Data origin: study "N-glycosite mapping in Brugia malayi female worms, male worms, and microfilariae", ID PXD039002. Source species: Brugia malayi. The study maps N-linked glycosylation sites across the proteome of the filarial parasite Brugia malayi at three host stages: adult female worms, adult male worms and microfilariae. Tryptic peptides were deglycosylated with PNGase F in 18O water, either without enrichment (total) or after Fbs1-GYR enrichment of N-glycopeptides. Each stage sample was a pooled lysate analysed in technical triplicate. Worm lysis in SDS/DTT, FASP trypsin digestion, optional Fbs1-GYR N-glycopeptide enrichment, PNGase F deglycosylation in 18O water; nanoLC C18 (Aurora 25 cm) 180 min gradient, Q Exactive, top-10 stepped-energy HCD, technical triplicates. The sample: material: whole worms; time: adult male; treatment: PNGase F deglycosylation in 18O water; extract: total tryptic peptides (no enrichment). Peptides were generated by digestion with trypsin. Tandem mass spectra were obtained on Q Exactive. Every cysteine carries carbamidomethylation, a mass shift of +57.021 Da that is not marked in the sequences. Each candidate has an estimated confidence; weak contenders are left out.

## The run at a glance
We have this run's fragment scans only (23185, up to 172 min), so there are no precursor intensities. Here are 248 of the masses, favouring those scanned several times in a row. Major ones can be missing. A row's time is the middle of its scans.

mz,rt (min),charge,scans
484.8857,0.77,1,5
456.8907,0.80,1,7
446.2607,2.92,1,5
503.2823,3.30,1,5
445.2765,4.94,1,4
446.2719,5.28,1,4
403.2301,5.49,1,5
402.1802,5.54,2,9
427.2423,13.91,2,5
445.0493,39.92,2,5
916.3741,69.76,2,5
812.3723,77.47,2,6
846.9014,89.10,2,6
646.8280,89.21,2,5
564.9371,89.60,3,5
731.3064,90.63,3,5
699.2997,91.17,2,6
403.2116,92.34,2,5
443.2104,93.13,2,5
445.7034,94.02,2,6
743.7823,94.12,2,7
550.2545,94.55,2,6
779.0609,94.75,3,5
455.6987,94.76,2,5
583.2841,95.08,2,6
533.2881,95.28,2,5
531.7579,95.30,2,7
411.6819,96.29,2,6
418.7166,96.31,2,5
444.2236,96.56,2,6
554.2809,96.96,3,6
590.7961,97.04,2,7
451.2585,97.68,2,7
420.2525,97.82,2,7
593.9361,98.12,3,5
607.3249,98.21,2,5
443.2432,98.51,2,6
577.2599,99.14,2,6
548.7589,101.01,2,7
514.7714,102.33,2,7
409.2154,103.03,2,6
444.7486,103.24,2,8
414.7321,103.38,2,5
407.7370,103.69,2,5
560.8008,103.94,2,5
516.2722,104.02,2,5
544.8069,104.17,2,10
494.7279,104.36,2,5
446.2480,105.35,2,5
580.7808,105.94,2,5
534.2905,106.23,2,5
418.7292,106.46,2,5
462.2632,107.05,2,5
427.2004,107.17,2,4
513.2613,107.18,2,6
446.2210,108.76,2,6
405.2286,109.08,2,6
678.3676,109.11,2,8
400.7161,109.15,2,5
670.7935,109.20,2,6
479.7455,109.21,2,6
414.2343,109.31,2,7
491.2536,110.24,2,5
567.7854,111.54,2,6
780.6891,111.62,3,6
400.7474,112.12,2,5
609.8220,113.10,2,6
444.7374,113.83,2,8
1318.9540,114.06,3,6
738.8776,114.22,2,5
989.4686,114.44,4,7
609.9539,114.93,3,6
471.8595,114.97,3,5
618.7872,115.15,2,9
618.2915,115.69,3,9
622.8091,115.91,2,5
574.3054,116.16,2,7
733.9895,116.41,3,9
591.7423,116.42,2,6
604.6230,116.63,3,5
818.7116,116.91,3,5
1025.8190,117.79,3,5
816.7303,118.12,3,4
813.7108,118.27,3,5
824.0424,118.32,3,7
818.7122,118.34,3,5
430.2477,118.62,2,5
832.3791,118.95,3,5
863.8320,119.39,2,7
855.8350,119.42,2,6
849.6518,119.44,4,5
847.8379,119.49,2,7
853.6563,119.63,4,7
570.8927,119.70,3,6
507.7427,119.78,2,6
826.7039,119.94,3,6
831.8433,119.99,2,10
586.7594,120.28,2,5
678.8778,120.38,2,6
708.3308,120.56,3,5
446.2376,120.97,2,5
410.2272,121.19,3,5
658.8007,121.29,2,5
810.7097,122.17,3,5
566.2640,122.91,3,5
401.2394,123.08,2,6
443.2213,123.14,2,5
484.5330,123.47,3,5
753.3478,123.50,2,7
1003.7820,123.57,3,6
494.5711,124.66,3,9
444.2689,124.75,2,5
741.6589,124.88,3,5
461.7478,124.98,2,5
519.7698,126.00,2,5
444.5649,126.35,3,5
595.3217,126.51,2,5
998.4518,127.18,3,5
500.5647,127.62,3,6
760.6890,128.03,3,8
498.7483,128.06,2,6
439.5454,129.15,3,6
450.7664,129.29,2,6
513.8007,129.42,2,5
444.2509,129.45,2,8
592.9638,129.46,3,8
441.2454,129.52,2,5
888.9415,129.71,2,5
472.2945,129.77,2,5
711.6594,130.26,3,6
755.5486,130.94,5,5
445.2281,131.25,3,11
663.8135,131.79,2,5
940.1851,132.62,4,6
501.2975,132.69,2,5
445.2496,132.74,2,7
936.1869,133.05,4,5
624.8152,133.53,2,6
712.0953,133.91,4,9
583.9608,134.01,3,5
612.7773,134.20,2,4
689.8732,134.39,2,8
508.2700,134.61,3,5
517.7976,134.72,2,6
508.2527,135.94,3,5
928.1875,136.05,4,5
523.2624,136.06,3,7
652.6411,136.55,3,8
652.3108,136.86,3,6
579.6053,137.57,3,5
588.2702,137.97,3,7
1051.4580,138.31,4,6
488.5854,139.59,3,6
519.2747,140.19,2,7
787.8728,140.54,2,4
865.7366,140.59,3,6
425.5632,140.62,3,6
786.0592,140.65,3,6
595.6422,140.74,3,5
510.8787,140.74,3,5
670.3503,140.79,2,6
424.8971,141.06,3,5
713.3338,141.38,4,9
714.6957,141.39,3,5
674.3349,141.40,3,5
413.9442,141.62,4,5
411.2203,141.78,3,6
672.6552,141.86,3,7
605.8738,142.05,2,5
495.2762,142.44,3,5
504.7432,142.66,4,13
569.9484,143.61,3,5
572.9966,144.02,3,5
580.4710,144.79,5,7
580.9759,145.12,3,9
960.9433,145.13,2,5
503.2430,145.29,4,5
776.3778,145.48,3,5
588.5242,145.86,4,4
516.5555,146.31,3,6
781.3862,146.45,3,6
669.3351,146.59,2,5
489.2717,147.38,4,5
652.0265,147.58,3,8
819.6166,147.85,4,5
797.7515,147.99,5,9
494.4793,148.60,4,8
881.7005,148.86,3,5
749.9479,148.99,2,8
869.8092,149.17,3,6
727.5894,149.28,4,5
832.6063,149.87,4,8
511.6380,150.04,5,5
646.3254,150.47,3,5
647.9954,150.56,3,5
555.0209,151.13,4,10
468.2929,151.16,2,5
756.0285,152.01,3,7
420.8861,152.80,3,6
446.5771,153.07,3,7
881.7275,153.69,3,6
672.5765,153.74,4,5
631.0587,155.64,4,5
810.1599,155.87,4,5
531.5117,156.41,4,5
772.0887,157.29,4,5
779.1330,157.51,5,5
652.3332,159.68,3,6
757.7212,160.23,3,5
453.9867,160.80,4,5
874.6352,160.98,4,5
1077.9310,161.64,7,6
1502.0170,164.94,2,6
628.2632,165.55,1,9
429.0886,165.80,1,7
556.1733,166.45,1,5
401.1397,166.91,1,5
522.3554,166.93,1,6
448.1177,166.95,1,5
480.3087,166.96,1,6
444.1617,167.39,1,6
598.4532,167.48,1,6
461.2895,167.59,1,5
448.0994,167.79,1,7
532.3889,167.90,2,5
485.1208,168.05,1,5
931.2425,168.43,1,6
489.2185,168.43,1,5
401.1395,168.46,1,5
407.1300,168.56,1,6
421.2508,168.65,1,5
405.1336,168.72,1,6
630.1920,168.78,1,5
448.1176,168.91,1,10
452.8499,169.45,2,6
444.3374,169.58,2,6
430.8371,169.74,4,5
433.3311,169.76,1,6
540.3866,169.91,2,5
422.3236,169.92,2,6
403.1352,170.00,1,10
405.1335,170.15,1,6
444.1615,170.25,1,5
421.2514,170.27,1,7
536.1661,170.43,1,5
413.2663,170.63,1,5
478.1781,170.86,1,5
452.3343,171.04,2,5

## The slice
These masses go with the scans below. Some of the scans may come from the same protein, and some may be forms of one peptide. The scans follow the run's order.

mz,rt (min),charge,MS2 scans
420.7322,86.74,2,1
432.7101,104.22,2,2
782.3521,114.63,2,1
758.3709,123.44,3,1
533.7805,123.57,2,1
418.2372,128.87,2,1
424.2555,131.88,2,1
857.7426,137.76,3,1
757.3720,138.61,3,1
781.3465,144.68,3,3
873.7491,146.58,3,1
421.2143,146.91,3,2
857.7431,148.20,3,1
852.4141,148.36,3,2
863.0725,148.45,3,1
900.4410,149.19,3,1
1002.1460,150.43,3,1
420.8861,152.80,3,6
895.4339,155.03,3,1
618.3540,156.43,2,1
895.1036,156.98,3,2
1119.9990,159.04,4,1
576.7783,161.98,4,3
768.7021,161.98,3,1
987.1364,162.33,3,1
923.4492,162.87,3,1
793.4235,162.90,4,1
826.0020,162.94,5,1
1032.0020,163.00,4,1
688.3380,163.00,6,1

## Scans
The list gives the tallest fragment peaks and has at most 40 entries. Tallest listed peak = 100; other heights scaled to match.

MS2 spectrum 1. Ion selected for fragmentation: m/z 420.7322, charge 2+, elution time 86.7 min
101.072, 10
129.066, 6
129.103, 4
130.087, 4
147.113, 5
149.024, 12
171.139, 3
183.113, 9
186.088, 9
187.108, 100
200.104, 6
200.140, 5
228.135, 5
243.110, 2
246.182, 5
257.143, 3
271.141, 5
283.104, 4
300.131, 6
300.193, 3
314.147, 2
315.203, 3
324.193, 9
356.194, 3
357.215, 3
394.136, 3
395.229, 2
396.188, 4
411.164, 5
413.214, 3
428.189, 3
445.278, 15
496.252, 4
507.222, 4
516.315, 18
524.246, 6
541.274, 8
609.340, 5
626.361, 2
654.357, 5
Candidate: GAGQNIIPA
Match probability: 99%
Peak labels: y2 at 187.108 | a2 at 101.072 | b3 at 186.088 | b6 at 541.274 | b2 at 129.066 | b6-NH3 at 524.246 | int(GQN) at 300.131 | int(NI) at 228.135 | int(NI-CO) at 200.140 | b5-NH3 at 411.164 | b7 at 654.357 | y3 at 300.193 | b5 at 428.189 | int(GQNI) at 413.214 | int(QNI) at 356.194 | b4 at 314.147 | a7 at 626.361 | int(QN) at 243.110

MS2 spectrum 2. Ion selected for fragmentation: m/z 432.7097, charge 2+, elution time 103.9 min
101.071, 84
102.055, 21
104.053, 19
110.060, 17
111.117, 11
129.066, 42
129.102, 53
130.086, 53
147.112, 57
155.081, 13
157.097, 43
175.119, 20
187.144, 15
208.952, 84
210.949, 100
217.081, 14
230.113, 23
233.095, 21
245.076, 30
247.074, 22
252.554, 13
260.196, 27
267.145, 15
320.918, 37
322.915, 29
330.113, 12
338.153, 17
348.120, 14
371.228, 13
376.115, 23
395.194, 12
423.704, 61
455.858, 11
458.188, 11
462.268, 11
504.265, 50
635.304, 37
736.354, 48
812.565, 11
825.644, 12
Candidate: GATMDEIK
Match probability: 99%
Peak labels: a2 at 101.071 | precursor-H2O++ at 423.704 | y1 at 147.112 | y1-NH3 at 130.086 | y1-H2O at 129.102 | y4 at 504.265 | y6 at 736.354 | b2 at 129.066 | y5 at 635.304 | int(DE) at 245.076 | y2 at 260.196 | int(MDE) at 376.115 | b3 at 230.113 | int(MD) at 247.074 | int(TM) at 233.095 | imm. E at 102.055 | imm. M at 104.053 | int(DE-CO) at 217.081 | int(TMD) at 348.120 | y3-H2O at 371.228 | y7-H2O++ at 395.194 | int(TMD-H2O) at 330.113

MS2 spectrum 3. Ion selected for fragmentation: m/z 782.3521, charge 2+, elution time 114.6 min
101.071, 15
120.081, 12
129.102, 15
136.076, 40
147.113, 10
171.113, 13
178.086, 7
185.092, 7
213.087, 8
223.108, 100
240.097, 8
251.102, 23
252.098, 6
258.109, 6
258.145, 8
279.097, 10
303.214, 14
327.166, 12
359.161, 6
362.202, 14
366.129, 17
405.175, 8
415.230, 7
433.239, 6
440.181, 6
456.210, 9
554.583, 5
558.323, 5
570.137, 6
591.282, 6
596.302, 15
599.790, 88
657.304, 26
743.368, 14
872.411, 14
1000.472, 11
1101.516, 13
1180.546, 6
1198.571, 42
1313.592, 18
Candidate: SYDPTQEFYASQK
Match probability: 99%
Peak labels: a2 at 223.108 | y10++ at 599.790 | y10 at 1198.571 | imm. Y at 136.076 | y11++ at 657.304 | b2 at 251.102 | y11 at 1313.592 | b3 at 366.129 | imm. Q at 101.071 | y5 at 596.302 | y1-H2O at 129.102 | y3 at 362.202 | y6 at 743.368 | y7 at 872.411 | y9 at 1101.516 | int(PTQ) at 327.166 | imm. F at 120.081 | y8 at 1000.472 | int(YD) at 279.097 | y1 at 147.113 | int(PTQE) at 456.210 | int(QE-H2O) at 240.097 | y2-NH3 at 258.145 | int(QEF) at 405.175 | int(DP) at 213.087 | int(DP-CO) at 185.092 | y4-H2O at 415.230 | y10-NH3++ at 591.282 | int(QE) at 258.109 | int(EFY) at 440.181 | y4 at 433.239

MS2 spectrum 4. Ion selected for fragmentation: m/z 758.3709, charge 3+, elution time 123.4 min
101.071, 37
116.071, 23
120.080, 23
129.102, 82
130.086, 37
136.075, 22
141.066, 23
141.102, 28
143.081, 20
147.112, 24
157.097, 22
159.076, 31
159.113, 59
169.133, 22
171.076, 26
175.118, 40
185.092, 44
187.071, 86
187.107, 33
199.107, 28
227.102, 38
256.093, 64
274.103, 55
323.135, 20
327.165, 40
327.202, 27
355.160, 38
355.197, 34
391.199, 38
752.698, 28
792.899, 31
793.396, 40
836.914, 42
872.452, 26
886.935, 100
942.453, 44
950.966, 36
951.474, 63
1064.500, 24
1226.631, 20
Candidate: ADSVQTSPSSSPEKPVTPSPM[+15.9949]K
Match probability: 90%
Peak labels: y17++ at 886.935 | b2 at 187.071 | y1-H2O at 129.102 | b3-H2O at 256.093 | y18++ iso1 at 951.474 | int(SV-CO) at 159.113 | b3 at 274.103 | y18-NH3++ at 942.453 | int(SP) at 185.092 | y15++ iso1 at 793.396 | y3 at 391.199 | int(PE) at 227.102 | b4-H2O at 355.160 | imm. Q at 101.071 | y1-NH3 at 130.086 | y18++ at 950.966 | int(PEK) at 355.197 | int(SV) at 187.107 | y15++ at 792.899 | a2 at 159.076 | int(TP) at 199.107 | precursor-NH3+++ at 752.698 | y3-CH4SO at 327.202 | y8 at 872.452 | y1 at 147.112 | int(SP-CO) at 157.097 | y11 at 1226.631

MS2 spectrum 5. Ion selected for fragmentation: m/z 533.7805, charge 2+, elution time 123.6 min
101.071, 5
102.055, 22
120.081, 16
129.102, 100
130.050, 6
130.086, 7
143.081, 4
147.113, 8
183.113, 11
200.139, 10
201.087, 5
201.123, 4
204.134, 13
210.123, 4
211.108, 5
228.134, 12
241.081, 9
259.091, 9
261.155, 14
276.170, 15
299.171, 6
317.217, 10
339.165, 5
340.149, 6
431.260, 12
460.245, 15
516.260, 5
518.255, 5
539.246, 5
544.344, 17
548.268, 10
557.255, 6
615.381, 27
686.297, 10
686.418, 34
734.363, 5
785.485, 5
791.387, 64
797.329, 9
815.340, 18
Candidate: FKGSVSAEGGK
Match probability: 99%
Peak labels: y1-H2O at 129.102 | y9 at 791.387 | imm. E at 102.055 | imm. F at 120.081 | y10++ at 460.245 | b2 at 276.170 | y3 at 261.155 | y2 at 204.134 | y6 at 548.268 | y1 at 147.113 | y1-NH3 at 130.086 | y8 at 734.363
Likely also present: QVEEAEEVAAINLGK (3+), giving b2 at 228.134 | y3 at 317.217 | y4 at 431.260 | y5 at 544.344 | b5 at 557.255 | y6 at 615.381 | b6 at 686.297 | y7 at 686.418 | y8 at 785.485 | b7 at 815.340

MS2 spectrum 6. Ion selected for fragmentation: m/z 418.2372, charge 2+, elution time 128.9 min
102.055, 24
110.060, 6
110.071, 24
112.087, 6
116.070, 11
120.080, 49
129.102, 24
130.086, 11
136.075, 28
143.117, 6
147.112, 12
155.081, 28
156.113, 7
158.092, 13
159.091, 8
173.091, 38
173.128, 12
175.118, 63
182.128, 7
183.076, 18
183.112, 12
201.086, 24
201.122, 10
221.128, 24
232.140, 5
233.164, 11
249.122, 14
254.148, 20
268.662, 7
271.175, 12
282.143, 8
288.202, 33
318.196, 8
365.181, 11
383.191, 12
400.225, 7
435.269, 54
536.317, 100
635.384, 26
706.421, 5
Candidate: EAVTFLR
Match probability: 99%
Peak labels: y4 at 536.317 | y1 at 175.118 | y3 at 435.269 | imm. F at 120.080 | a2 at 173.091 | y2 at 288.202 | y5 at 635.384 | a1 at 102.055 | b2 at 201.086 | int(TF-CO) at 221.128 | b2-H2O at 183.076 | int(TF) at 249.122 | y1-NH3 at 158.092 | y2-NH3 at 271.175 | int(VT-H2O) at 183.112 | b4-H2O at 383.191 | int(VT-CO) at 173.128 | int(VT) at 201.122 | b3-H2O at 282.143 | y5++ at 318.196 | y4++ at 268.662 | imm. R-NH3 at 112.087 | y6 at 706.421

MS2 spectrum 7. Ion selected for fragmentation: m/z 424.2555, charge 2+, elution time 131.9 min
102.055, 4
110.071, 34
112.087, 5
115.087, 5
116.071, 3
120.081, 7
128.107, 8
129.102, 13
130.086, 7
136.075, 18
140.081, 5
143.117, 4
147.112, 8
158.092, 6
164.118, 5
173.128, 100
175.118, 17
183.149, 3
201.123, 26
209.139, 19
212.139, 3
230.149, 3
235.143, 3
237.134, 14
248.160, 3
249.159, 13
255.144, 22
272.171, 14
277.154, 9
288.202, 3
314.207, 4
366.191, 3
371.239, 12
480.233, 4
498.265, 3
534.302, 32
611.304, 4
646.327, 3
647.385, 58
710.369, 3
Candidate: SILYVPR
Match probability: 95%
Peak labels: a2 at 173.128 | y5 at 647.385 | y4 at 534.302 | b2 at 201.123 | y2-NH3 at 255.144 | imm. Y at 136.075 | y1 at 175.118 | y2 at 272.171 | int(LY-CO) at 249.159 | y3 at 371.239 | int(LY) at 277.154 | y1-NH3 at 158.092 | imm. R-NH3 at 112.087 | b3 at 314.207

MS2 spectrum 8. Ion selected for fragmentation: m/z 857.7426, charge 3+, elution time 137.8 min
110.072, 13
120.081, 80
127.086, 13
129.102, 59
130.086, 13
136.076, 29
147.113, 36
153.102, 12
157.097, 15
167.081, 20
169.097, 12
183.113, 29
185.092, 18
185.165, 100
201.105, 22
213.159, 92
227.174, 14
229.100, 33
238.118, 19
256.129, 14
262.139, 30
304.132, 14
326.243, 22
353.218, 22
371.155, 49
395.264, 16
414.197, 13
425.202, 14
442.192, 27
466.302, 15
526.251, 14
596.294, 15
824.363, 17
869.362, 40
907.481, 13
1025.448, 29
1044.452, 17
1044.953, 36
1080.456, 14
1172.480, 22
Candidate: VIISAPSADAPMFVM[+15.9949]GVNNDTYDK
Match probability: 90%
Peak labels: a2 at 185.165 | b2 at 213.159 | imm. F at 120.081 | y1-H2O at 129.102 | int(PSAD) at 371.155 | y7 at 869.362 | y19++ iso1 at 1044.953 | y1 at 147.113 | int(PM) at 229.100 | y2 at 262.139 | imm. Y at 136.076 | y9 at 1025.448 | int(PSADA) at 442.192 | b3 at 326.243 | y10 at 1172.480 | int(PM-CO) at 201.105 | int(PS-H2O) at 167.081 | int(SAP-H2O) at 238.118 | int(PS) at 185.092 | y19++ at 1044.452 | b4-H2O at 395.264 | int(GV) at 157.097 | b5-H2O at 466.302 | int(VM[+15.9949]G) at 304.132 | int(II) at 227.174 | y4 at 526.251 | int(SAP) at 256.129 | y3 at 425.202 | y1-NH3 at 130.086 | b10-H2O at 907.481 | int(AP) at 169.097

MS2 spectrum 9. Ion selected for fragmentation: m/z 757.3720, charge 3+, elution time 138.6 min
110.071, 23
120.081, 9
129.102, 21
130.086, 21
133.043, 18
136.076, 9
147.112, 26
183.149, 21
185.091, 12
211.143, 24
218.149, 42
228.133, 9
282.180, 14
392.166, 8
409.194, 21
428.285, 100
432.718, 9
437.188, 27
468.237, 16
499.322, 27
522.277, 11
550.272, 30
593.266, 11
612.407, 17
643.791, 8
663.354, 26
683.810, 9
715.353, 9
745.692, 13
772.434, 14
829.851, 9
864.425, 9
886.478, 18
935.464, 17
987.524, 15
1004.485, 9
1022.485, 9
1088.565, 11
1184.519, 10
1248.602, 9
Candidate: ANNHIISNASCTTNCLAPLAK
Match probability: 99%
Peak labels: y4 at 428.285 | y2 at 218.149 | b5 at 550.272 | y5 at 499.322 | b4 at 437.188 | b6 at 663.354 | y1 at 147.112 | int(PL) at 211.143 | imm. H at 110.071 | y1-H2O at 129.102 | a4 at 409.194 | int(PL-CO) at 183.149 | y1-NH3 at 130.086 | y8 at 886.478 | imm. C(cam) at 133.043 | b9 at 935.464 | y6 at 612.407 | b9++ at 468.237 | y9 at 987.524 | int(LAP) at 282.180 | y7 at 772.434 | y10 at 1088.565 | a5 at 522.277 | b8 at 864.425 | b8++ at 432.718 | b13-H2O++ at 683.810 | b15++ at 829.851 | y11 at 1248.602 | b10-H2O at 1004.485

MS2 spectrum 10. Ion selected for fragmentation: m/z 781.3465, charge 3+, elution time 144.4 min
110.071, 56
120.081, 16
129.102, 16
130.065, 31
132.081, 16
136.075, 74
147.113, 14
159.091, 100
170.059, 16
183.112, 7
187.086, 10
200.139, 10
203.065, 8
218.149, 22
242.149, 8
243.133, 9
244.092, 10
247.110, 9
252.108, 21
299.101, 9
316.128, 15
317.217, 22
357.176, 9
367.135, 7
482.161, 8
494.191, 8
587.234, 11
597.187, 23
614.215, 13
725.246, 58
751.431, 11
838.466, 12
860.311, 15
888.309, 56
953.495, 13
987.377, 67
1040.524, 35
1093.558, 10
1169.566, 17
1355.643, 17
Candidate: HNDDDQYVWESDSSSFIVAK
Match probability: 99%
Peak labels: imm. W at 159.091 | imm. Y at 136.075 | b8 at 987.377 | b6 at 725.246 | imm. H at 110.071 | b7 at 888.309 | y10 at 1040.524 | b5 at 597.187 | y3 at 317.217 | y2 at 218.149 | b2 at 252.108 | y12 at 1355.643 | y11 at 1169.566 | imm. F at 120.081 | y1-H2O at 129.102 | a7 at 860.311 | int(WE) at 316.128 | y1 at 147.113 | y9 at 953.495 | y8 at 838.466 | y7 at 751.431 | b9++ at 587.234 | int(DQ) at 244.092 | y2-H2O at 200.139 | b5++ at 299.101 | b8++ at 494.191 | int(SD) at 203.065 | b4 at 482.161 | b3 at 367.135

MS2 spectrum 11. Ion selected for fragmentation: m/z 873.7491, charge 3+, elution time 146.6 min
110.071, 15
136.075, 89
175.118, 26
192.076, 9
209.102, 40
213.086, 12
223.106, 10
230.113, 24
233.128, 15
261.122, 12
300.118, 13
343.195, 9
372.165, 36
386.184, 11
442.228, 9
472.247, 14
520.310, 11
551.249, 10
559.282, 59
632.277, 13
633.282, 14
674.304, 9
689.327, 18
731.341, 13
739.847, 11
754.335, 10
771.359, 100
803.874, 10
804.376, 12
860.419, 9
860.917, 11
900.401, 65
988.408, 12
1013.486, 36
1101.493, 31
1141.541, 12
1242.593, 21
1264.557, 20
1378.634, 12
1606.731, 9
Candidate: AHYPYPDSGIYITQIEPDSPAER
Match probability: 99%
Peak labels: y7 at 771.359 | imm. Y at 136.075 | y8 at 900.401 | y5 at 559.282 | b2 at 209.102 | y9 at 1013.486 | b3 at 372.165 | b10 at 1101.493 | y1 at 175.118 | int(TQ) at 230.113 | y11 at 1242.593 | b11 at 1264.557 | b12++ at 689.327 | imm. H at 110.071 | int(YP-CO) at 233.128 | int(PDSGIY) at 633.282 | y4 at 472.247 | int(PDS) at 300.118 | b5 at 632.277 | y21+++ at 804.376 | int(PD) at 213.086 | b9 at 988.408 | int(YP) at 261.122 | y10 at 1141.541 | y7++ at 386.184 | b13++ at 739.847 | b15++ iso1 at 860.917 | y7-NH3 at 754.335 | b14++ at 803.874 | b10++ at 551.249 | b15++ at 860.419 | b14 at 1606.731 | int(ITQ) at 343.195 | y6 at 674.304

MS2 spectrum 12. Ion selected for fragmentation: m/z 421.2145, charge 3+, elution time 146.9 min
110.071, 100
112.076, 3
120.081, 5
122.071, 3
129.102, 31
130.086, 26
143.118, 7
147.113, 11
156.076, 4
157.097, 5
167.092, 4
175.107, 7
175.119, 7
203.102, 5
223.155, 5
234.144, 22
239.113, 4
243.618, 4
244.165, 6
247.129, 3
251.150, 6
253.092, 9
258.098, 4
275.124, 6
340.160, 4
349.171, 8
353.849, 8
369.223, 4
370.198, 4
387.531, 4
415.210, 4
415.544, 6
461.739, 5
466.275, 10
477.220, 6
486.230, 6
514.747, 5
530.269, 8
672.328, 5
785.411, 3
Candidate: TTHHISVHN[+0.9840]SK
Match probability: 99%
Peak labels: imm. H at 110.071 | y1-H2O at 129.102 | y1-NH3 at 130.086 | y2 at 234.144 | y1 at 147.113 | int(HN[+0.9840]) at 253.092 | y3 at 349.171 | y9+++ at 353.849 | y9++ at 530.269 | a2 at 175.107 | y4 at 486.230 | int(HH) at 275.124 | precursor-H2O+++ iso1 at 415.544 | b4 at 477.220 | int(HI) at 251.150 | y8++ at 461.739 | int(HI-CO) at 223.155 | y6 at 672.328 | b9++ at 514.747 | b2 at 203.102 | y4++ at 243.618 | precursor-H2O+++ at 415.210 | b4++ at 239.113 | y10+++ at 387.531 | b3 at 340.160 | y7 at 785.411 | int(HH-CO) at 247.129

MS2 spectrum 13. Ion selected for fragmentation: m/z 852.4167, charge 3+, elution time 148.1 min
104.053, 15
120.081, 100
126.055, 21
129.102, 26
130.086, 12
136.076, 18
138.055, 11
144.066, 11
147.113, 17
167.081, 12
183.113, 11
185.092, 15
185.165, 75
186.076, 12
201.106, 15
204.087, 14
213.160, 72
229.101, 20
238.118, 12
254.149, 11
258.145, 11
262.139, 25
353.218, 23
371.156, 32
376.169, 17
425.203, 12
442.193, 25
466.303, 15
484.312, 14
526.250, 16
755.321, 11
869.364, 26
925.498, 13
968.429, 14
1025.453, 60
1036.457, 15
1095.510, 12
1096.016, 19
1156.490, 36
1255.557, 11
Relative to scan 8, this peptide measures about 15.98 Da lighter. Shared peaks include scan 8's b2, y1, y2, y3, y4, y7 and y9. Moved by the same mass, divided by the ion's charge: scan 8's y10 to 1156.490, y19++ to 1036.457.
Candidate: VIISAPSADAPMFVMGVNNDTYDK
Match probability: 90%
Peak labels: imm. F at 120.081 | a2 at 185.165 | b2 at 213.160 | y9 at 1025.453 | y10 at 1156.490 | int(PSAD) at 371.156 | y7 at 869.364 | y1-H2O at 129.102 | y2 at 262.139 | int(PSADA) at 442.193 | int(PM) at 229.101 | imm. Y at 136.076 | int(PMF) at 376.169 | y1 at 147.113 | y4 at 526.250 | b5-H2O at 466.303 | int(PS) at 185.092 | int(PM-CO) at 201.106 | imm. M at 104.053 | y19++ at 1036.457 | b5 at 484.312 | y8 at 968.429 | b10 at 925.498 | y3 at 425.203 | int(PS-H2O) at 167.081 | y1-NH3 at 130.086 | y6 at 755.321 | y11 at 1255.557

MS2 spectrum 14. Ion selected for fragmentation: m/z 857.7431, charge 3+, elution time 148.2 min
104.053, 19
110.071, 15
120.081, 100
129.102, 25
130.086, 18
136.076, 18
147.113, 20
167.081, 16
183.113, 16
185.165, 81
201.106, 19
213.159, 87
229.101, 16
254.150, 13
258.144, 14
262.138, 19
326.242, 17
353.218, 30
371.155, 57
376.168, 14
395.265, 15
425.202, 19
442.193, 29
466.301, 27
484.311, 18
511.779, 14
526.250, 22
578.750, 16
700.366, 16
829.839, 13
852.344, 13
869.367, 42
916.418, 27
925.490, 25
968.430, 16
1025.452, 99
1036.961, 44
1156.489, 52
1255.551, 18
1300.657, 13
The same precursor as scan 8, but 10 min later. A modification may sit on another residue here, which would move the fragments between the two sites. Shared peaks include scan 8's b2, b3, y1, y2, y3, y4, y7 and y9.
Candidate: VIISAPSADAPM[+15.9949]FVMGVNNDTYDK
Match probability: 98%
Peak labels: imm. F at 120.081 | y9 at 1025.452 | b2 at 213.159 | a2 at 185.165 | int(PSAD) at 371.155 | y10 at 1156.489 | y7 at 869.367 | int(PSADA) at 442.193 | b5-H2O at 466.301 | y1-H2O at 129.102 | b10 at 925.490 | y4 at 526.250 | y1 at 147.113 | y2 at 262.138 | imm. M at 104.053 | y3 at 425.202 | imm. Y at 136.076 | y1-NH3 at 130.086 | b5 at 484.311 | y11 at 1255.551 | b3 at 326.242 | y10++ at 578.750 | y8 at 968.430 | b4-H2O at 395.265

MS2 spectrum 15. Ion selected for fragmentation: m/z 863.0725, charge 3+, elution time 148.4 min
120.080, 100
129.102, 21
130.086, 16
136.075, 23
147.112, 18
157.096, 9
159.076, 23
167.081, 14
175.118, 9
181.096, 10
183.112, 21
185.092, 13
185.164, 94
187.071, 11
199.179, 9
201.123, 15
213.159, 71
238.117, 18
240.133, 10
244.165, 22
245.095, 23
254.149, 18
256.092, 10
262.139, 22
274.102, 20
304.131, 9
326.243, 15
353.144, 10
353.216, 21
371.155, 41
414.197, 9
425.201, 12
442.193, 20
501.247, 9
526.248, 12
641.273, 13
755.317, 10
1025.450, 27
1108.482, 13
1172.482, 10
Relative to scan 14, this peptide measures about 15.99 Da heavier. Shared peaks include that scan's b2, b3, y1, y2, y3, y4 and y9. Moved by the same mass: scan 14's y10 to 1172.482.
Candidate: VIISAPSADAPM[+15.9949]FVM[+15.9949]GVNNDTYDK
Match probability: 90%
Peak labels: imm. F at 120.080 | a2 at 185.164 | b2 at 213.159 | int(PSAD) at 371.155 | y9 at 1025.450 | imm. Y at 136.075 | int(SA) at 159.076 | int(PM[+15.9949]) at 245.095 | y2 at 262.139 | int(IS-H2O) at 183.112 | y1-H2O at 129.102 | int(PSADA) at 442.193 | int(SAD) at 274.102 | y1 at 147.112 | y1-NH3 at 130.086 | b3 at 326.243 | int(IS) at 201.123 | int(PS-H2O) at 167.081 | y10-CH4SO at 1108.482 | int(PS) at 185.092 | y5 at 641.273 | y4 at 526.248 | y3 at 425.201 | int(AD) at 187.071 | y10 at 1172.482 | int(SAD-H2O) at 256.092 | y6 at 755.317 | int(VM[+15.9949]G) at 304.131 | int(GV) at 157.096

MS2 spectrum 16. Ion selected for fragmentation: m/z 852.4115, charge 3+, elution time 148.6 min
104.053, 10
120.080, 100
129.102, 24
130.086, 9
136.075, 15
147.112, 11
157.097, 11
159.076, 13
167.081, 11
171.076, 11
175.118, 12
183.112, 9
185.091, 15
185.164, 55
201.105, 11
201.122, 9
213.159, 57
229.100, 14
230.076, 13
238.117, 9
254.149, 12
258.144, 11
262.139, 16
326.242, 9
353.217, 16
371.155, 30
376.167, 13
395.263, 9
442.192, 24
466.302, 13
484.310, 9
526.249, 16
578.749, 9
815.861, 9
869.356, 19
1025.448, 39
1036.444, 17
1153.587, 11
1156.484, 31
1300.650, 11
Same precursor as scan 13. Recurring here: scan 13's b5, y1, y2, y4, y7, y9, y10 and y19++.
Candidate: VIISAPSADAPMFVMGVNNDTYDK
Match probability: 99%
Peak labels: imm. F at 120.080 | b2 at 213.159 | a2 at 185.164 | y9 at 1025.448 | y10 at 1156.484 | int(PSAD) at 371.155 | int(PSADA) at 442.192 | y1-H2O at 129.102 | y7 at 869.356 | y19++ at 1036.444 | y2 at 262.139 | y4 at 526.249 | imm. Y at 136.075 | int(PS) at 185.091 | int(PM) at 229.100 | b5-H2O at 466.302 | int(ND) at 230.076 | int(PMF) at 376.167 | int(SA) at 159.076 | y1 at 147.112 | int(PS-H2O) at 167.081 | int(GV) at 157.097 | int(PM-CO) at 201.105 | b12 at 1153.587 | b13 at 1300.650 | imm. M at 104.053 | b4-H2O at 395.263 | y10++ at 578.749 | b3 at 326.242 | b5 at 484.310 | int(IS) at 201.122 | y14++ at 815.861 | int(IS-H2O) at 183.112 | y1-NH3 at 130.086

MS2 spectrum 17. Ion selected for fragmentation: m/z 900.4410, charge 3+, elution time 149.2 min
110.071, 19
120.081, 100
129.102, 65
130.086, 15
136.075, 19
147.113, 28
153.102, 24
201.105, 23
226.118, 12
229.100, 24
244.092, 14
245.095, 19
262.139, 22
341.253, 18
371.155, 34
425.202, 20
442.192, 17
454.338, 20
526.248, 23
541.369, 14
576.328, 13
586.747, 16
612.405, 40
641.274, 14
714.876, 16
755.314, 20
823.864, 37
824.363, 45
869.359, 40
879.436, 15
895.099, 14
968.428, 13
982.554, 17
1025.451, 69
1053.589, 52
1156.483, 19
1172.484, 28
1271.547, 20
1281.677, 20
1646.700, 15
Against scan 15, the neutral mass is about 112.11 Da heavier. Recurring here: scan 15's y1, y2, y3, y4, y5, y6, y9 and y10.
Candidate: KVIISAPSADAPMFVM[+15.9949]GVNNDTYDK
Match probability: 99%
Peak labels: imm. F at 120.081 | y9 at 1025.451 | y1-H2O at 129.102 | b11 at 1053.589 | y14++ iso1 at 824.363 | b6 at 612.405 | y7 at 869.359 | y14++ at 823.864 | int(PSAD) at 371.155 | y10 at 1172.484 | y1 at 147.113 | int(PM) at 229.100 | y4 at 526.248 | int(PM-CO) at 201.105 | y2 at 262.139 | y3 at 425.202 | y11 at 1271.547 | b4 at 454.338 | b13 at 1281.677 | y6 at 755.314 | imm. Y at 136.075 | b3 at 341.253 | b10 at 982.554 | int(PSADA) at 442.192 | y10++ at 586.747 | b14++ at 714.876 | y1-NH3 at 130.086 | y14 at 1646.700 | y5 at 641.274 | b5 at 541.369 | y8 at 968.428

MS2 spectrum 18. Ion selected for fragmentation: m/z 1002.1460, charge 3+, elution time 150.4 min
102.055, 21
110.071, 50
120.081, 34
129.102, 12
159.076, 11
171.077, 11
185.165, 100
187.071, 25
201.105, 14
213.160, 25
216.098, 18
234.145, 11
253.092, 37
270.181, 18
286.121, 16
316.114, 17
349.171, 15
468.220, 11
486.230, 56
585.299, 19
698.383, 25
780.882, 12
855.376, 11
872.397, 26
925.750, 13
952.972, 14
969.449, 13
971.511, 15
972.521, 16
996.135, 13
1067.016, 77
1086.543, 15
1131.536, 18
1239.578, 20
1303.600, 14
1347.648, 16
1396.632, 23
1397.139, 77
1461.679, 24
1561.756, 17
Candidate: VIGEENTEPMGTSVVNNFDSSVLVHDSK
Match probability: 99%
Peak labels: a2 at 185.165 | y20++ at 1067.016 | y4 at 486.230 | imm. H at 110.071 | int(HD) at 253.092 | imm. F at 120.081 | b8 at 872.397 | y6 at 698.383 | b2 at 213.160 | int(GE) at 187.071 | y13 at 1461.679 | y26++ at 1396.632 | imm. E at 102.055 | y5 at 585.299 | int(NT) at 216.098 | y21++ at 1131.536 | b3 at 270.181 | int(GEE) at 316.114 | int(PMG) at 286.121 | y12 at 1347.648 | y9 iso1 at 972.521 | y3 at 349.171 | y10 at 1086.543 | y9 at 971.511 | y24++ at 1303.600 | y18++ at 952.972 | b9 at 969.449 | precursor-H2O+++ at 996.135 | y14++ at 780.882 | y1-H2O at 129.102 | y2 at 234.145 | y4-H2O at 468.220 | b8-NH3 at 855.376 | int(GT) at 159.076

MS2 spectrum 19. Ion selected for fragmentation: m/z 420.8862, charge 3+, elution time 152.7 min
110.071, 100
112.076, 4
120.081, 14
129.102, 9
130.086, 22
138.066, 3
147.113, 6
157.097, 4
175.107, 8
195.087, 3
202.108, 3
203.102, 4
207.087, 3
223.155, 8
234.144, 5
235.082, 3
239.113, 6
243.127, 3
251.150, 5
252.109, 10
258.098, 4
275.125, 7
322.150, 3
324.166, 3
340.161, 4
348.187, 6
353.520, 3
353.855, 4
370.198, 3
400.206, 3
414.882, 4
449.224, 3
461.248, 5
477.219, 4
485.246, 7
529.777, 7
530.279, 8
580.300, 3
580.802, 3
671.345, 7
Compared with scan 12, this peptide measures about 0.98 Da lighter. Shared peaks include scan 12's b2, b3, b4, b4++, y1 and y2. Moved by the same mass, divided by the ion's charge: that scan's y3 to 348.187, y4 to 485.246, y4++ to 243.127, y6 to 671.345, y8++ to 461.248.
Candidate: TTHHISVHNSK
Match probability: 99%
Peak labels: imm. H at 110.071 | y1-NH3 at 130.086 | int(HN) at 252.109 | y1-H2O at 129.102 | a2 at 175.107 | int(HI-CO) at 223.155 | y9++ iso1 at 530.279 | y4 at 485.246 | y9++ at 529.777 | int(HH) at 275.125 | y6 at 671.345 | y3 at 348.187 | b4++ at 239.113 | y1 at 147.113 | int(HI) at 251.150 | y8++ at 461.248 | y2 at 234.144 | b4 at 477.219 | y9+++ iso1 at 353.855 | b3 at 340.161 | b2 at 203.102 | precursor-H2O+++ at 414.882 | y4++ at 243.127 | y9+++ at 353.520 | b3-H2O at 322.150 | int(SVH) at 324.166 | y10++ iso1 at 580.802 | a4 at 449.224 | y10++ at 580.300

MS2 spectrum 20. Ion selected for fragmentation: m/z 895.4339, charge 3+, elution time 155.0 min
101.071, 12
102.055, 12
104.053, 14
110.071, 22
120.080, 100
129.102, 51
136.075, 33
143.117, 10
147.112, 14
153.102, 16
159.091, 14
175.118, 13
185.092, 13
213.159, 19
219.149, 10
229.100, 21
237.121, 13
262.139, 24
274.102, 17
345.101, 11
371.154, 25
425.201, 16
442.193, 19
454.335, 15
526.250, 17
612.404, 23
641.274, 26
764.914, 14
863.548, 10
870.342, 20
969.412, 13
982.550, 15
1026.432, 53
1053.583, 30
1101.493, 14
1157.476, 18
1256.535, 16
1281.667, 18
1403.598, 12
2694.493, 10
Relative to scan 17, the neutral mass is about 15.02 Da lighter. Shared peaks include that scan's b10, b11, b13, y1, y2, y3, y4 and y5. Moved by the same mass: scan 17's y10 to 1157.476, y11 to 1256.535.
Candidate: KVIISAPSADAPMFVMGVNN[+0.9840]DTYDK
Match probability: 75%
Other contenders: KVIISAPSADAPMFVMGVN[+0.9840]NDTYDK - 25%
Peak labels under the best match: imm. F at 120.080 | y9 at 1026.432 | y1-H2O at 129.102 | imm. Y at 136.075 | b11 at 1053.583 | y5 at 641.274 | int(PSAD) at 371.154 | y2 at 262.139 | b6 at 612.404 | int(PM) at 229.100 | y7 at 870.342 | int(VI) at 213.159 | int(PSADA) at 442.193 | b13 at 1281.667 | y10 at 1157.476 | y4 at 526.250 | int(SAD) at 274.102 | y3 at 425.201 | y11 at 1256.535 | b4 at 454.335 | b10 at 982.550 | imm. M at 104.053 | y1 at 147.112 | y8 at 969.412 | int(PS) at 185.092 | y12 at 1403.598 | int(NN[+0.9840]D) at 345.101

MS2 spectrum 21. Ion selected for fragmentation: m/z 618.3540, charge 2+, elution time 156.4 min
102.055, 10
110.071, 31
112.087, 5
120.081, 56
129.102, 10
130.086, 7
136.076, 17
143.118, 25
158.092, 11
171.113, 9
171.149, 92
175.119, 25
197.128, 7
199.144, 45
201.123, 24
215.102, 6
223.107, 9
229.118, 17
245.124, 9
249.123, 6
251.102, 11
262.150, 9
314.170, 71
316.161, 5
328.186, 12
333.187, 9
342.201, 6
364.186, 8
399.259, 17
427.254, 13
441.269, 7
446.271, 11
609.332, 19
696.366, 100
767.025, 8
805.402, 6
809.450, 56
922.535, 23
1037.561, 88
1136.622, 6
Candidate: VVDLISYIASR
Match probability: 99%
Peak labels: y6 at 696.366 | a2 at 171.149 | y9 at 1037.561 | b3 at 314.170 | y7 at 809.450 | b2 at 199.144 | y1 at 175.119 | int(IS) at 201.123 | y8 at 922.535 | y5 at 609.332 | int(DL) at 229.118 | imm. Y at 136.076 | a4 at 399.259 | b4 at 427.254 | int(VDL) at 328.186 | y4 at 446.271 | y1-NH3 at 158.092 | int(SY) at 251.102 | y3 at 333.187 | y2 at 262.150 | int(SY-CO) at 223.107 | y2-NH3 at 245.124 | int(ISY) at 364.186 | int(VDLI) at 441.269 | int(VD) at 215.102 | y10 at 1136.622 | int(DLI) at 342.201 | y3-NH3 at 316.161 | imm. R-NH3 at 112.087

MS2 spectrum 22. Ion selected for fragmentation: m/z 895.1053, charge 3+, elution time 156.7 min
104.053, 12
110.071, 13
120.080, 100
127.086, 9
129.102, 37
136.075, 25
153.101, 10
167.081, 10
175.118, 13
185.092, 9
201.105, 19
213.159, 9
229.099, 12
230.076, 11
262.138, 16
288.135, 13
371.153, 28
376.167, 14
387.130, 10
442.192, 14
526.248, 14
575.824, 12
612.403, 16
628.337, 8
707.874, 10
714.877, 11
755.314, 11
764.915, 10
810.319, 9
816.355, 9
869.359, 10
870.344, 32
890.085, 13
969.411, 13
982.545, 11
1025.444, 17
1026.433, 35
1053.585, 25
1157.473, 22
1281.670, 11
Relative to scan 17, this peptide measures about 16.01 Da lighter. Recurring here: scan 17's b11, b13, b14++, y2, y4, y6, y7 and y9.
Candidate: KVIISAPSADAPMFVMGVNNDTYDK
Match probability: 90%
Peak labels: imm. F at 120.080 | y1-H2O at 129.102 | int(PSAD) at 371.153 | b11 at 1053.585 | imm. Y at 136.075 | int(PM-CO) at 201.105 | y9 at 1025.444 | b6 at 612.403 | y2 at 262.138 | y4 at 526.248 | int(PSADA) at 442.192 | int(PMF) at 376.167 | int(VMG) at 288.135 | int(PM) at 229.099 | imm. M at 104.053 | b12++ at 575.824 | b13 at 1281.670 | y6 at 755.314 | int(ND) at 230.076 | b14++ at 714.877 | b10 at 982.545 | int(PS-H2O) at 167.081 | y7 at 869.359 | int(PS) at 185.092 | int(VI) at 213.159

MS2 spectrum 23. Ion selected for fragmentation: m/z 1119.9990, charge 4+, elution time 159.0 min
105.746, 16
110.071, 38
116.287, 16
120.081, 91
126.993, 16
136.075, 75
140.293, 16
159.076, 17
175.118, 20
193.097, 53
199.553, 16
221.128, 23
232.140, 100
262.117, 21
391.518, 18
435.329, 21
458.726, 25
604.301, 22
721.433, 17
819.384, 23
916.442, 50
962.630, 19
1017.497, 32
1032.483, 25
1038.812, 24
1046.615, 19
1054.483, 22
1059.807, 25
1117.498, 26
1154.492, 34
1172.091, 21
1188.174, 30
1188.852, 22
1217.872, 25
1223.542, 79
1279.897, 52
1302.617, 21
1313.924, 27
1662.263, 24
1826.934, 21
Candidate: no peptide assigned

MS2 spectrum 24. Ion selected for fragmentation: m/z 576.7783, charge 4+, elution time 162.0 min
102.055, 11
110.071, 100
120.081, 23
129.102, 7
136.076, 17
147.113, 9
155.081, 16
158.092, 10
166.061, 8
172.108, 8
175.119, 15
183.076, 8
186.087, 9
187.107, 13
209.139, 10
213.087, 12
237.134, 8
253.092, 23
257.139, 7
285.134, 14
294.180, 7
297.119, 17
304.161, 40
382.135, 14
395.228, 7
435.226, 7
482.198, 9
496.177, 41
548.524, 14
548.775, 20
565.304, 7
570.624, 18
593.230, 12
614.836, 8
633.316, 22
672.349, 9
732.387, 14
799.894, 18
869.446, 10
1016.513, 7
Candidate: DHENPLAYVHFTAEGEVTFK
Match probability: 90%
Peak labels: imm. H at 110.071 | b4 at 496.177 | b2 at 253.092 | imm. F at 120.081 | y11++ at 633.316 | y14++ at 799.894 | imm. Y at 136.076 | b5++ at 297.119 | int(HF) at 285.134 | b3 at 382.135 | b5 at 593.230 | imm. E at 102.055 | int(VH-CO) at 209.139 | y1 at 147.113 | int(VH) at 237.134 | y2 at 294.180 | int(HF-CO) at 257.139 | y1-H2O at 129.102 | y3 at 395.228

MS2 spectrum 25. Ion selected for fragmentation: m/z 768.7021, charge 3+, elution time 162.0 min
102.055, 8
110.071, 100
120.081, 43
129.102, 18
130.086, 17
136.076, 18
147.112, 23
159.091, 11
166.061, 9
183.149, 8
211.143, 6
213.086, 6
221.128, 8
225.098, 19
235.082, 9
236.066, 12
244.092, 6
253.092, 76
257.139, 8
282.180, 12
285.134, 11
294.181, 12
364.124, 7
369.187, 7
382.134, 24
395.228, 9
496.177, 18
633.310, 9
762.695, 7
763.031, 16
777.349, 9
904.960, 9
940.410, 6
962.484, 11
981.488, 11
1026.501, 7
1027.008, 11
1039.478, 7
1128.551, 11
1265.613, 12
Same neutral mass as scan 24, in a different charge state and at about the same time. Recurring here: that scan's b2, b3, b4, y1, y2, y3 and y11++.
Candidate: DHENPLAYVHFTAEGEVTFK
Match probability: 99%
Peak labels: imm. H at 110.071 | b2 at 253.092 | imm. F at 120.081 | b3 at 382.134 | y1 at 147.112 | a2 at 225.098 | y1-H2O at 129.102 | imm. Y at 136.076 | b4 at 496.177 | y1-NH3 at 130.086 | precursor-NH3+++ at 763.031 | int(PLA) at 282.180 | y2 at 294.181 | y11 at 1265.613 | int(HF) at 285.134 | y18++ iso1 at 1027.008 | y9 at 981.488 | y10 at 1128.551 | b2-H2O at 235.082 | y3 at 395.228 | y11++ at 633.310 | b7 at 777.349 | y16++ at 904.960 | int(HF-CO) at 257.139 | imm. E at 102.055 | int(PL-CO) at 183.149 | b9 at 1039.478 | y18++ at 1026.501 | b3-H2O at 364.124 | precursor-H2O+++ at 762.695 | int(PL) at 211.143 | int(EN) at 244.092 | b8 at 940.410

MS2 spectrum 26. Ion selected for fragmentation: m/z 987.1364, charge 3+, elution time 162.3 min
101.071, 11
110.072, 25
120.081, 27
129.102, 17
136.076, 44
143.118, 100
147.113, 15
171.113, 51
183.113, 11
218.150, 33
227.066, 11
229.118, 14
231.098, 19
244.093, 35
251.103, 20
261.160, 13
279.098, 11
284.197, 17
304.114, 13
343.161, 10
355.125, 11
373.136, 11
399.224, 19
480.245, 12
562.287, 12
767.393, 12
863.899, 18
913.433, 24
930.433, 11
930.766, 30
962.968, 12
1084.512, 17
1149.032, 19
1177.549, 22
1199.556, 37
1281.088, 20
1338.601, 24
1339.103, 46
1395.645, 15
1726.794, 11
Candidate: GILDYTEDQVVSTDFVGDTHSSIFDAK
Match probability: 99%
Peak labels: a2 at 143.118 | b2 at 171.113 | y24++ iso1 at 1339.103 | imm. Y at 136.076 | y22++ at 1199.556 | int(DQ) at 244.093 | y2 at 218.150 | y25+++ iso1 at 930.766 | imm. F at 120.081 | imm. H at 110.072 | y17++ at 913.433 | y24++ at 1338.601 | y11 at 1177.549 | int(DY-CO) at 251.103 | y23++ at 1281.088 | b4 at 399.224 | y21++ at 1149.032 | int(TE) at 231.098 | y16++ at 863.899 | y20++ at 1084.512 | y1-H2O at 129.102 | b3 at 284.197 | y1 at 147.113 | int(LD) at 229.118 | int(IF) at 261.160 | int(STD) at 304.114 | b5 at 562.287 | y7 at 767.393 | y4 at 480.245 | y18++ at 962.968 | int(EDQ) at 373.136 | int(DY) at 279.098 | y16 at 1726.794 | int(EDQ-H2O) at 355.125 | y25+++ at 930.433 | imm. Q at 101.071 | int(DQV) at 343.161

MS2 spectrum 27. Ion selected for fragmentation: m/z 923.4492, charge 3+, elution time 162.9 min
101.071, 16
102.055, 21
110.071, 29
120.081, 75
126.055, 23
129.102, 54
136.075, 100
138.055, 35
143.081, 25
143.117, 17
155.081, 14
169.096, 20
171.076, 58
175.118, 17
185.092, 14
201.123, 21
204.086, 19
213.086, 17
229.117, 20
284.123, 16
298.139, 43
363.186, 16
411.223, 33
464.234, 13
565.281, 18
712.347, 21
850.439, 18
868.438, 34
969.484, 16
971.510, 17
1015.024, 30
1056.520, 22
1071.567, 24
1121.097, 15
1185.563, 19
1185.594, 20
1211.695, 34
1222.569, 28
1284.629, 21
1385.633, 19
Candidate: PAEIPWGVDGAEYVVESTGVFTTTDK
Match probability: 99%
Peak labels: imm. Y at 136.075 | imm. F at 120.081 | y1-H2O at 129.102 | b3 at 298.139 | y8 at 868.438 | b4 at 411.223 | b12 at 1222.569 | y10 at 1056.520 | y12 at 1284.629 | imm. E at 102.055 | int(VE-CO) at 201.123 | y6 at 712.347 | int(VE) at 229.117 | b2 at 169.096 | y11 at 1185.563 | b13 at 1385.633 | y5 at 565.281 | b8 at 850.439 | y3 at 363.186 | y9 at 969.484 | y4 at 464.234

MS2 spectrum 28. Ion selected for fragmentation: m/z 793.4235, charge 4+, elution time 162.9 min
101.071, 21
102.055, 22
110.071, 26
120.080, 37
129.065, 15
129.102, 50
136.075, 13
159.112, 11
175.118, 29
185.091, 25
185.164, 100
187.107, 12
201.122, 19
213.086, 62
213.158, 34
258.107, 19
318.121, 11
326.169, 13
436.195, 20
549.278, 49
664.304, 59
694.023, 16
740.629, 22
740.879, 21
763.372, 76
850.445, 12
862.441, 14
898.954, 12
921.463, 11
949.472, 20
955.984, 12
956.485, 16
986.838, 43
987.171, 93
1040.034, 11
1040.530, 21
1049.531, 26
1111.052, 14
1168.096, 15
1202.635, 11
Candidate: VIPDLNGKLTGMAFRVPTPDVSVVDLTCR
Match probability: 90%
Peak labels: a2 at 185.164 | y27+++ iso1 at 987.171 | y6 at 763.372 | int(PD) at 213.086 | y5 at 664.304 | y4 at 549.278 | y27+++ at 986.838 | imm. F at 120.080 | b2 at 213.158 | y1 at 175.118 | int(PD-CO) at 185.091 | y3 at 436.195 | y8 at 949.472 | y20++ at 1111.052 | y7 at 862.441 | int(IPD) at 326.169 | int(VS) at 187.107 | int(VS-CO) at 159.112 | y2-NH3 at 318.121

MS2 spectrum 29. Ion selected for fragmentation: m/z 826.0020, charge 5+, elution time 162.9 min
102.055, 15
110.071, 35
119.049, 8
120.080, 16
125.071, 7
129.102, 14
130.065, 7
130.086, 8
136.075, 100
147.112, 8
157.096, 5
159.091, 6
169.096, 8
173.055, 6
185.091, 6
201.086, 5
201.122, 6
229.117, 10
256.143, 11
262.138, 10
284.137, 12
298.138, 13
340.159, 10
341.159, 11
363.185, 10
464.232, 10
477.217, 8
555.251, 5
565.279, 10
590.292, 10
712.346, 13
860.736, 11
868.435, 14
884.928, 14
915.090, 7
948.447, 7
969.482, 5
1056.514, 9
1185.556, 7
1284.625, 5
Candidate: TTHHISVHN[+0.9840]SKDPAEIPWGVDGAEYVVESTGVFTTTDK
Match probability: 45%
Other contenders: TTHHISVHNSKDPAEIPWGVDGAEYVVESTGVFTTTDK picked at isotope +1 - 35%
Peak labels under the best match: imm. Y at 136.075 | imm. H at 110.071 | imm. F at 120.080 | imm. E at 102.055 | y1-H2O at 129.102 | y8 at 868.435 | b16++ at 884.928 | y6 at 712.346 | int(PAE) at 298.138 | int(PW) at 284.137 | b24+++ at 860.736 | int(PWG) at 341.159 | int(PW-CO) at 256.143 | b16+++ at 590.292 | y2 at 262.138 | y3 at 363.185 | b3 at 340.159 | y4 at 464.232 | y5 at 565.279 | int(VE) at 229.117 | y10 at 1056.514 | y1 at 147.112 | y1-NH3 at 130.086 | b4 at 477.217 | int(PA) at 169.096 | b25+++ at 915.090 | y11 at 1185.556 | imm. W at 159.091 | b2-H2O at 185.091 | int(DG) at 173.055 | int(IS) at 201.122 | y9 at 969.482 | int(PWGVD) at 555.251 | int(AE) at 201.086 | y12 at 1284.625 | int(GV) at 157.096

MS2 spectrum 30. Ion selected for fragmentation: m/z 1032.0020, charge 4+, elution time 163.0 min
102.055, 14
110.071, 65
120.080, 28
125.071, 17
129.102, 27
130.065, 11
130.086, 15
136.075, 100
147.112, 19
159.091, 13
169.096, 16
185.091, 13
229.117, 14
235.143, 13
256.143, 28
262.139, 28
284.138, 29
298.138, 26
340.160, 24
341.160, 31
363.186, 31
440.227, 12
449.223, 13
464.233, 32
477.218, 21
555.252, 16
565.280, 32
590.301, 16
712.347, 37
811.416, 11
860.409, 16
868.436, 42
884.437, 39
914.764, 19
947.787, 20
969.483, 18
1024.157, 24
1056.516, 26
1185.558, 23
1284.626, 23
Against scan 27, this peptide measures about 1356.65 Da heavier. The peaks in common include that scan's y4, y5, y6, y8, y9, y10, y11 and y12.
Candidate: TTHHISVHNSKDPAEIPWGVDGAEYVVESTGVFTTTDK
Match probability: 90%
Peak labels: imm. Y at 136.075 | imm. H at 110.071 | y8 at 868.436 | b16++ at 884.437 | y6 at 712.347 | y4 at 464.233 | y5 at 565.280 | y3 at 363.186 | int(PWG) at 341.160 | int(PW) at 284.138 | imm. F at 120.080 | int(PW-CO) at 256.143 | y2 at 262.139 | y1-H2O at 129.102 | int(PAE) at 298.138 | y10 at 1056.516 | b3 at 340.160 | y12 at 1284.626 | y11 at 1185.558 | b4 at 477.218 | b26+++ at 947.787 | y1 at 147.112 | b25+++ at 914.764 | y9 at 969.483 | int(PWGVD) at 555.252 | b5 at 590.301 | b24+++ at 860.409 | int(PA) at 169.096 | y1-NH3 at 130.086 | int(VE) at 229.117 | imm. E at 102.055 | b2-H2O at 185.091 | imm. W at 159.091 | a4 at 449.223 | int(PWGV) at 440.227 | y7 at 811.416

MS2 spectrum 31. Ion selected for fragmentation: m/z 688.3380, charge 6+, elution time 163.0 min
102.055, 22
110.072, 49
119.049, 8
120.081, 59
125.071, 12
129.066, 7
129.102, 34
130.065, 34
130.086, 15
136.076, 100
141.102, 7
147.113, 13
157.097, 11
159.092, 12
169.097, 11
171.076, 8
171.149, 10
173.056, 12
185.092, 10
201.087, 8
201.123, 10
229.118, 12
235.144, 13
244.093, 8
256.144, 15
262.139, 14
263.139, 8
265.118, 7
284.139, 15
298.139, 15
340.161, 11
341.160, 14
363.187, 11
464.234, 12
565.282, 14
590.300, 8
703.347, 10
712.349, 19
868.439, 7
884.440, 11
The same neutral mass as scan 30, in a different charge state and at about the same time. Recurring here: that scan's b16++, y1, y2, y3, y4, y5, y6 and y8.
Candidate: TTHHISVHNSKDPAEIPWGVDGAEYVVESTGVFTTTDK
Match probability: 90%
Peak labels: imm. Y at 136.076 | imm. F at 120.081 | imm. H at 110.072 | y1-H2O at 129.102 | imm. E at 102.055 | y6 at 712.349 | int(PW-CO) at 256.144 | int(PW) at 284.139 | int(PAE) at 298.139 | y1-NH3 at 130.086 | y2 at 262.139 | int(PWG) at 341.160 | y5 at 565.282 | y1 at 147.113 | int(YV-CO) at 235.144 | int(DG) at 173.056 | imm. W at 159.092 | y4 at 464.234 | int(VE) at 229.118 | b16++ at 884.440 | y3 at 363.187 | int(PA) at 169.097 | int(GV) at 157.097 | b3 at 340.161 | b19+++ at 703.347 | b2-H2O at 185.092 | int(IS) at 201.123 | int(YV) at 263.139 | b5 at 590.300 | int(DGA) at 244.093 | int(AE) at 201.087 | y8 at 868.439 | int(GA) at 129.066 | int(PA-CO) at 141.102

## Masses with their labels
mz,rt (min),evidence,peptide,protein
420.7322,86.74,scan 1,GAGQNIIPA,G3PD
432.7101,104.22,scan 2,GATMDEIK,G3PD
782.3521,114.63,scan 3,SYDPTQEFYASQK,bma-enpl-1
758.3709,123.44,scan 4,ADSVQTSPSSSPEKPVTPSPM[+15.9949]K,bma-dlst-1.2
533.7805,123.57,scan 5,FKGSVSAEGGK,G3PD
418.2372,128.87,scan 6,EAVTFLR,bma-dlst-1.2
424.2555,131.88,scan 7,SILYVPR,bma-enpl-1
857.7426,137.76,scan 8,VIISAPSADAPMFVM[+15.9949]GVNNDTYDK,a variant or close relative of G3PD
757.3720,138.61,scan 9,ANNHIISNASCTTNCLAPLAK,G3PD
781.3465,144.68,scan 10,HNDDDQYVWESDSSSFIVAK,bma-enpl-1
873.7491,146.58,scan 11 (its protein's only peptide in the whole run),AHYPYPDSGIYITQIEPDSPAER,bma-txbp-3 (rests on one peptide)
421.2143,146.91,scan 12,TTHHISVHN[+0.9840]SK,G3PD
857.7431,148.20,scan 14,VIISAPSADAPM[+15.9949]FVMGVNNDTYDK,a variant or close relative of G3PD
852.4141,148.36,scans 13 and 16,VIISAPSADAPMFVMGVNNDTYDK,a variant or close relative of G3PD
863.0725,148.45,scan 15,VIISAPSADAPM[+15.9949]FVM[+15.9949]GVNNDTYDK,a variant or close relative of G3PD
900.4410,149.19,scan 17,KVIISAPSADAPMFVM[+15.9949]GVNNDTYDK,a variant or close relative of G3PD
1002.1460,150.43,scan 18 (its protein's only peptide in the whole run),VIGEENTEPMGTSVVNNFDSSVLVHDSK,bma-bpnt-1 (rests on one peptide)
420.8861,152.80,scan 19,TTHHISVHNSK,G3PD
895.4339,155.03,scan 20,KVIISAPSADAPMFVMGVNN[+0.9840]DTYDK (site uncertain),a variant or close relative of G3PD
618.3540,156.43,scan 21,VVDLISYIASR,G3PD
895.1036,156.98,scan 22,KVIISAPSADAPMFVMGVNNDTYDK,a variant or close relative of G3PD
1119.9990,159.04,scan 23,not assigned,-
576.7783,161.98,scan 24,DHENPLAYVHFTAEGEVTFK,bma-enpl-1
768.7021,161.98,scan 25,DHENPLAYVHFTAEGEVTFK,bma-enpl-1
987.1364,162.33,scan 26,GILDYTEDQVVSTDFVGDTHSSIFDAK,a variant or close relative of G3PD
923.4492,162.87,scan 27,PAEIPWGVDGAEYVVESTGVFTTTDK,G3PD
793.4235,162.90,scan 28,VIPDLNGKLTGMAFRVPTPDVSVVDLTCR,a variant or close relative of G3PD
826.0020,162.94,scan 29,TTHHISVHN[+0.9840]SKDPAEIPWGVDGAEYVVESTGVFTTTDK (only a guess),"G3PD, if the peptide is right"
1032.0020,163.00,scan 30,TTHHISVHNSKDPAEIPWGVDGAEYVVESTGVFTTTDK,G3PD
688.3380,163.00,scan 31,TTHHISVHNSKDPAEIPWGVDGAEYVVESTGVFTTTDK,G3PD

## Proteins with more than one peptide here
- Scans 1, 2, 5, 8, 9, 12, 13, 14, 15, 16, 17, 19, 20, 21, 22, 26, 27, 28, 30 and 31: 12 peptides of Glyceraldehyde-3-phosphate dehydrogenase (G3PD, P48812) or of its close relatives. Scan 29 may belong here too.
- Scans 3, 7, 10, 24 and 25: 4 peptides of BMA-ENPL-1, isoform b (bma-enpl-1, A0A1P6C609). These scans cover residues 223-242, 370-396 and 673-685 of its 789 residues.
- Scans 4 and 6: 2 peptides of Dihydrolipoyllysine-residue succinyltransferase component of 2-oxoglutarate dehydrogenase complex, mitochondrial (bma-dlst-1.2, A0A0H5S9A3). These scans cover residues 174-195 and 438-444 of its 460 residues.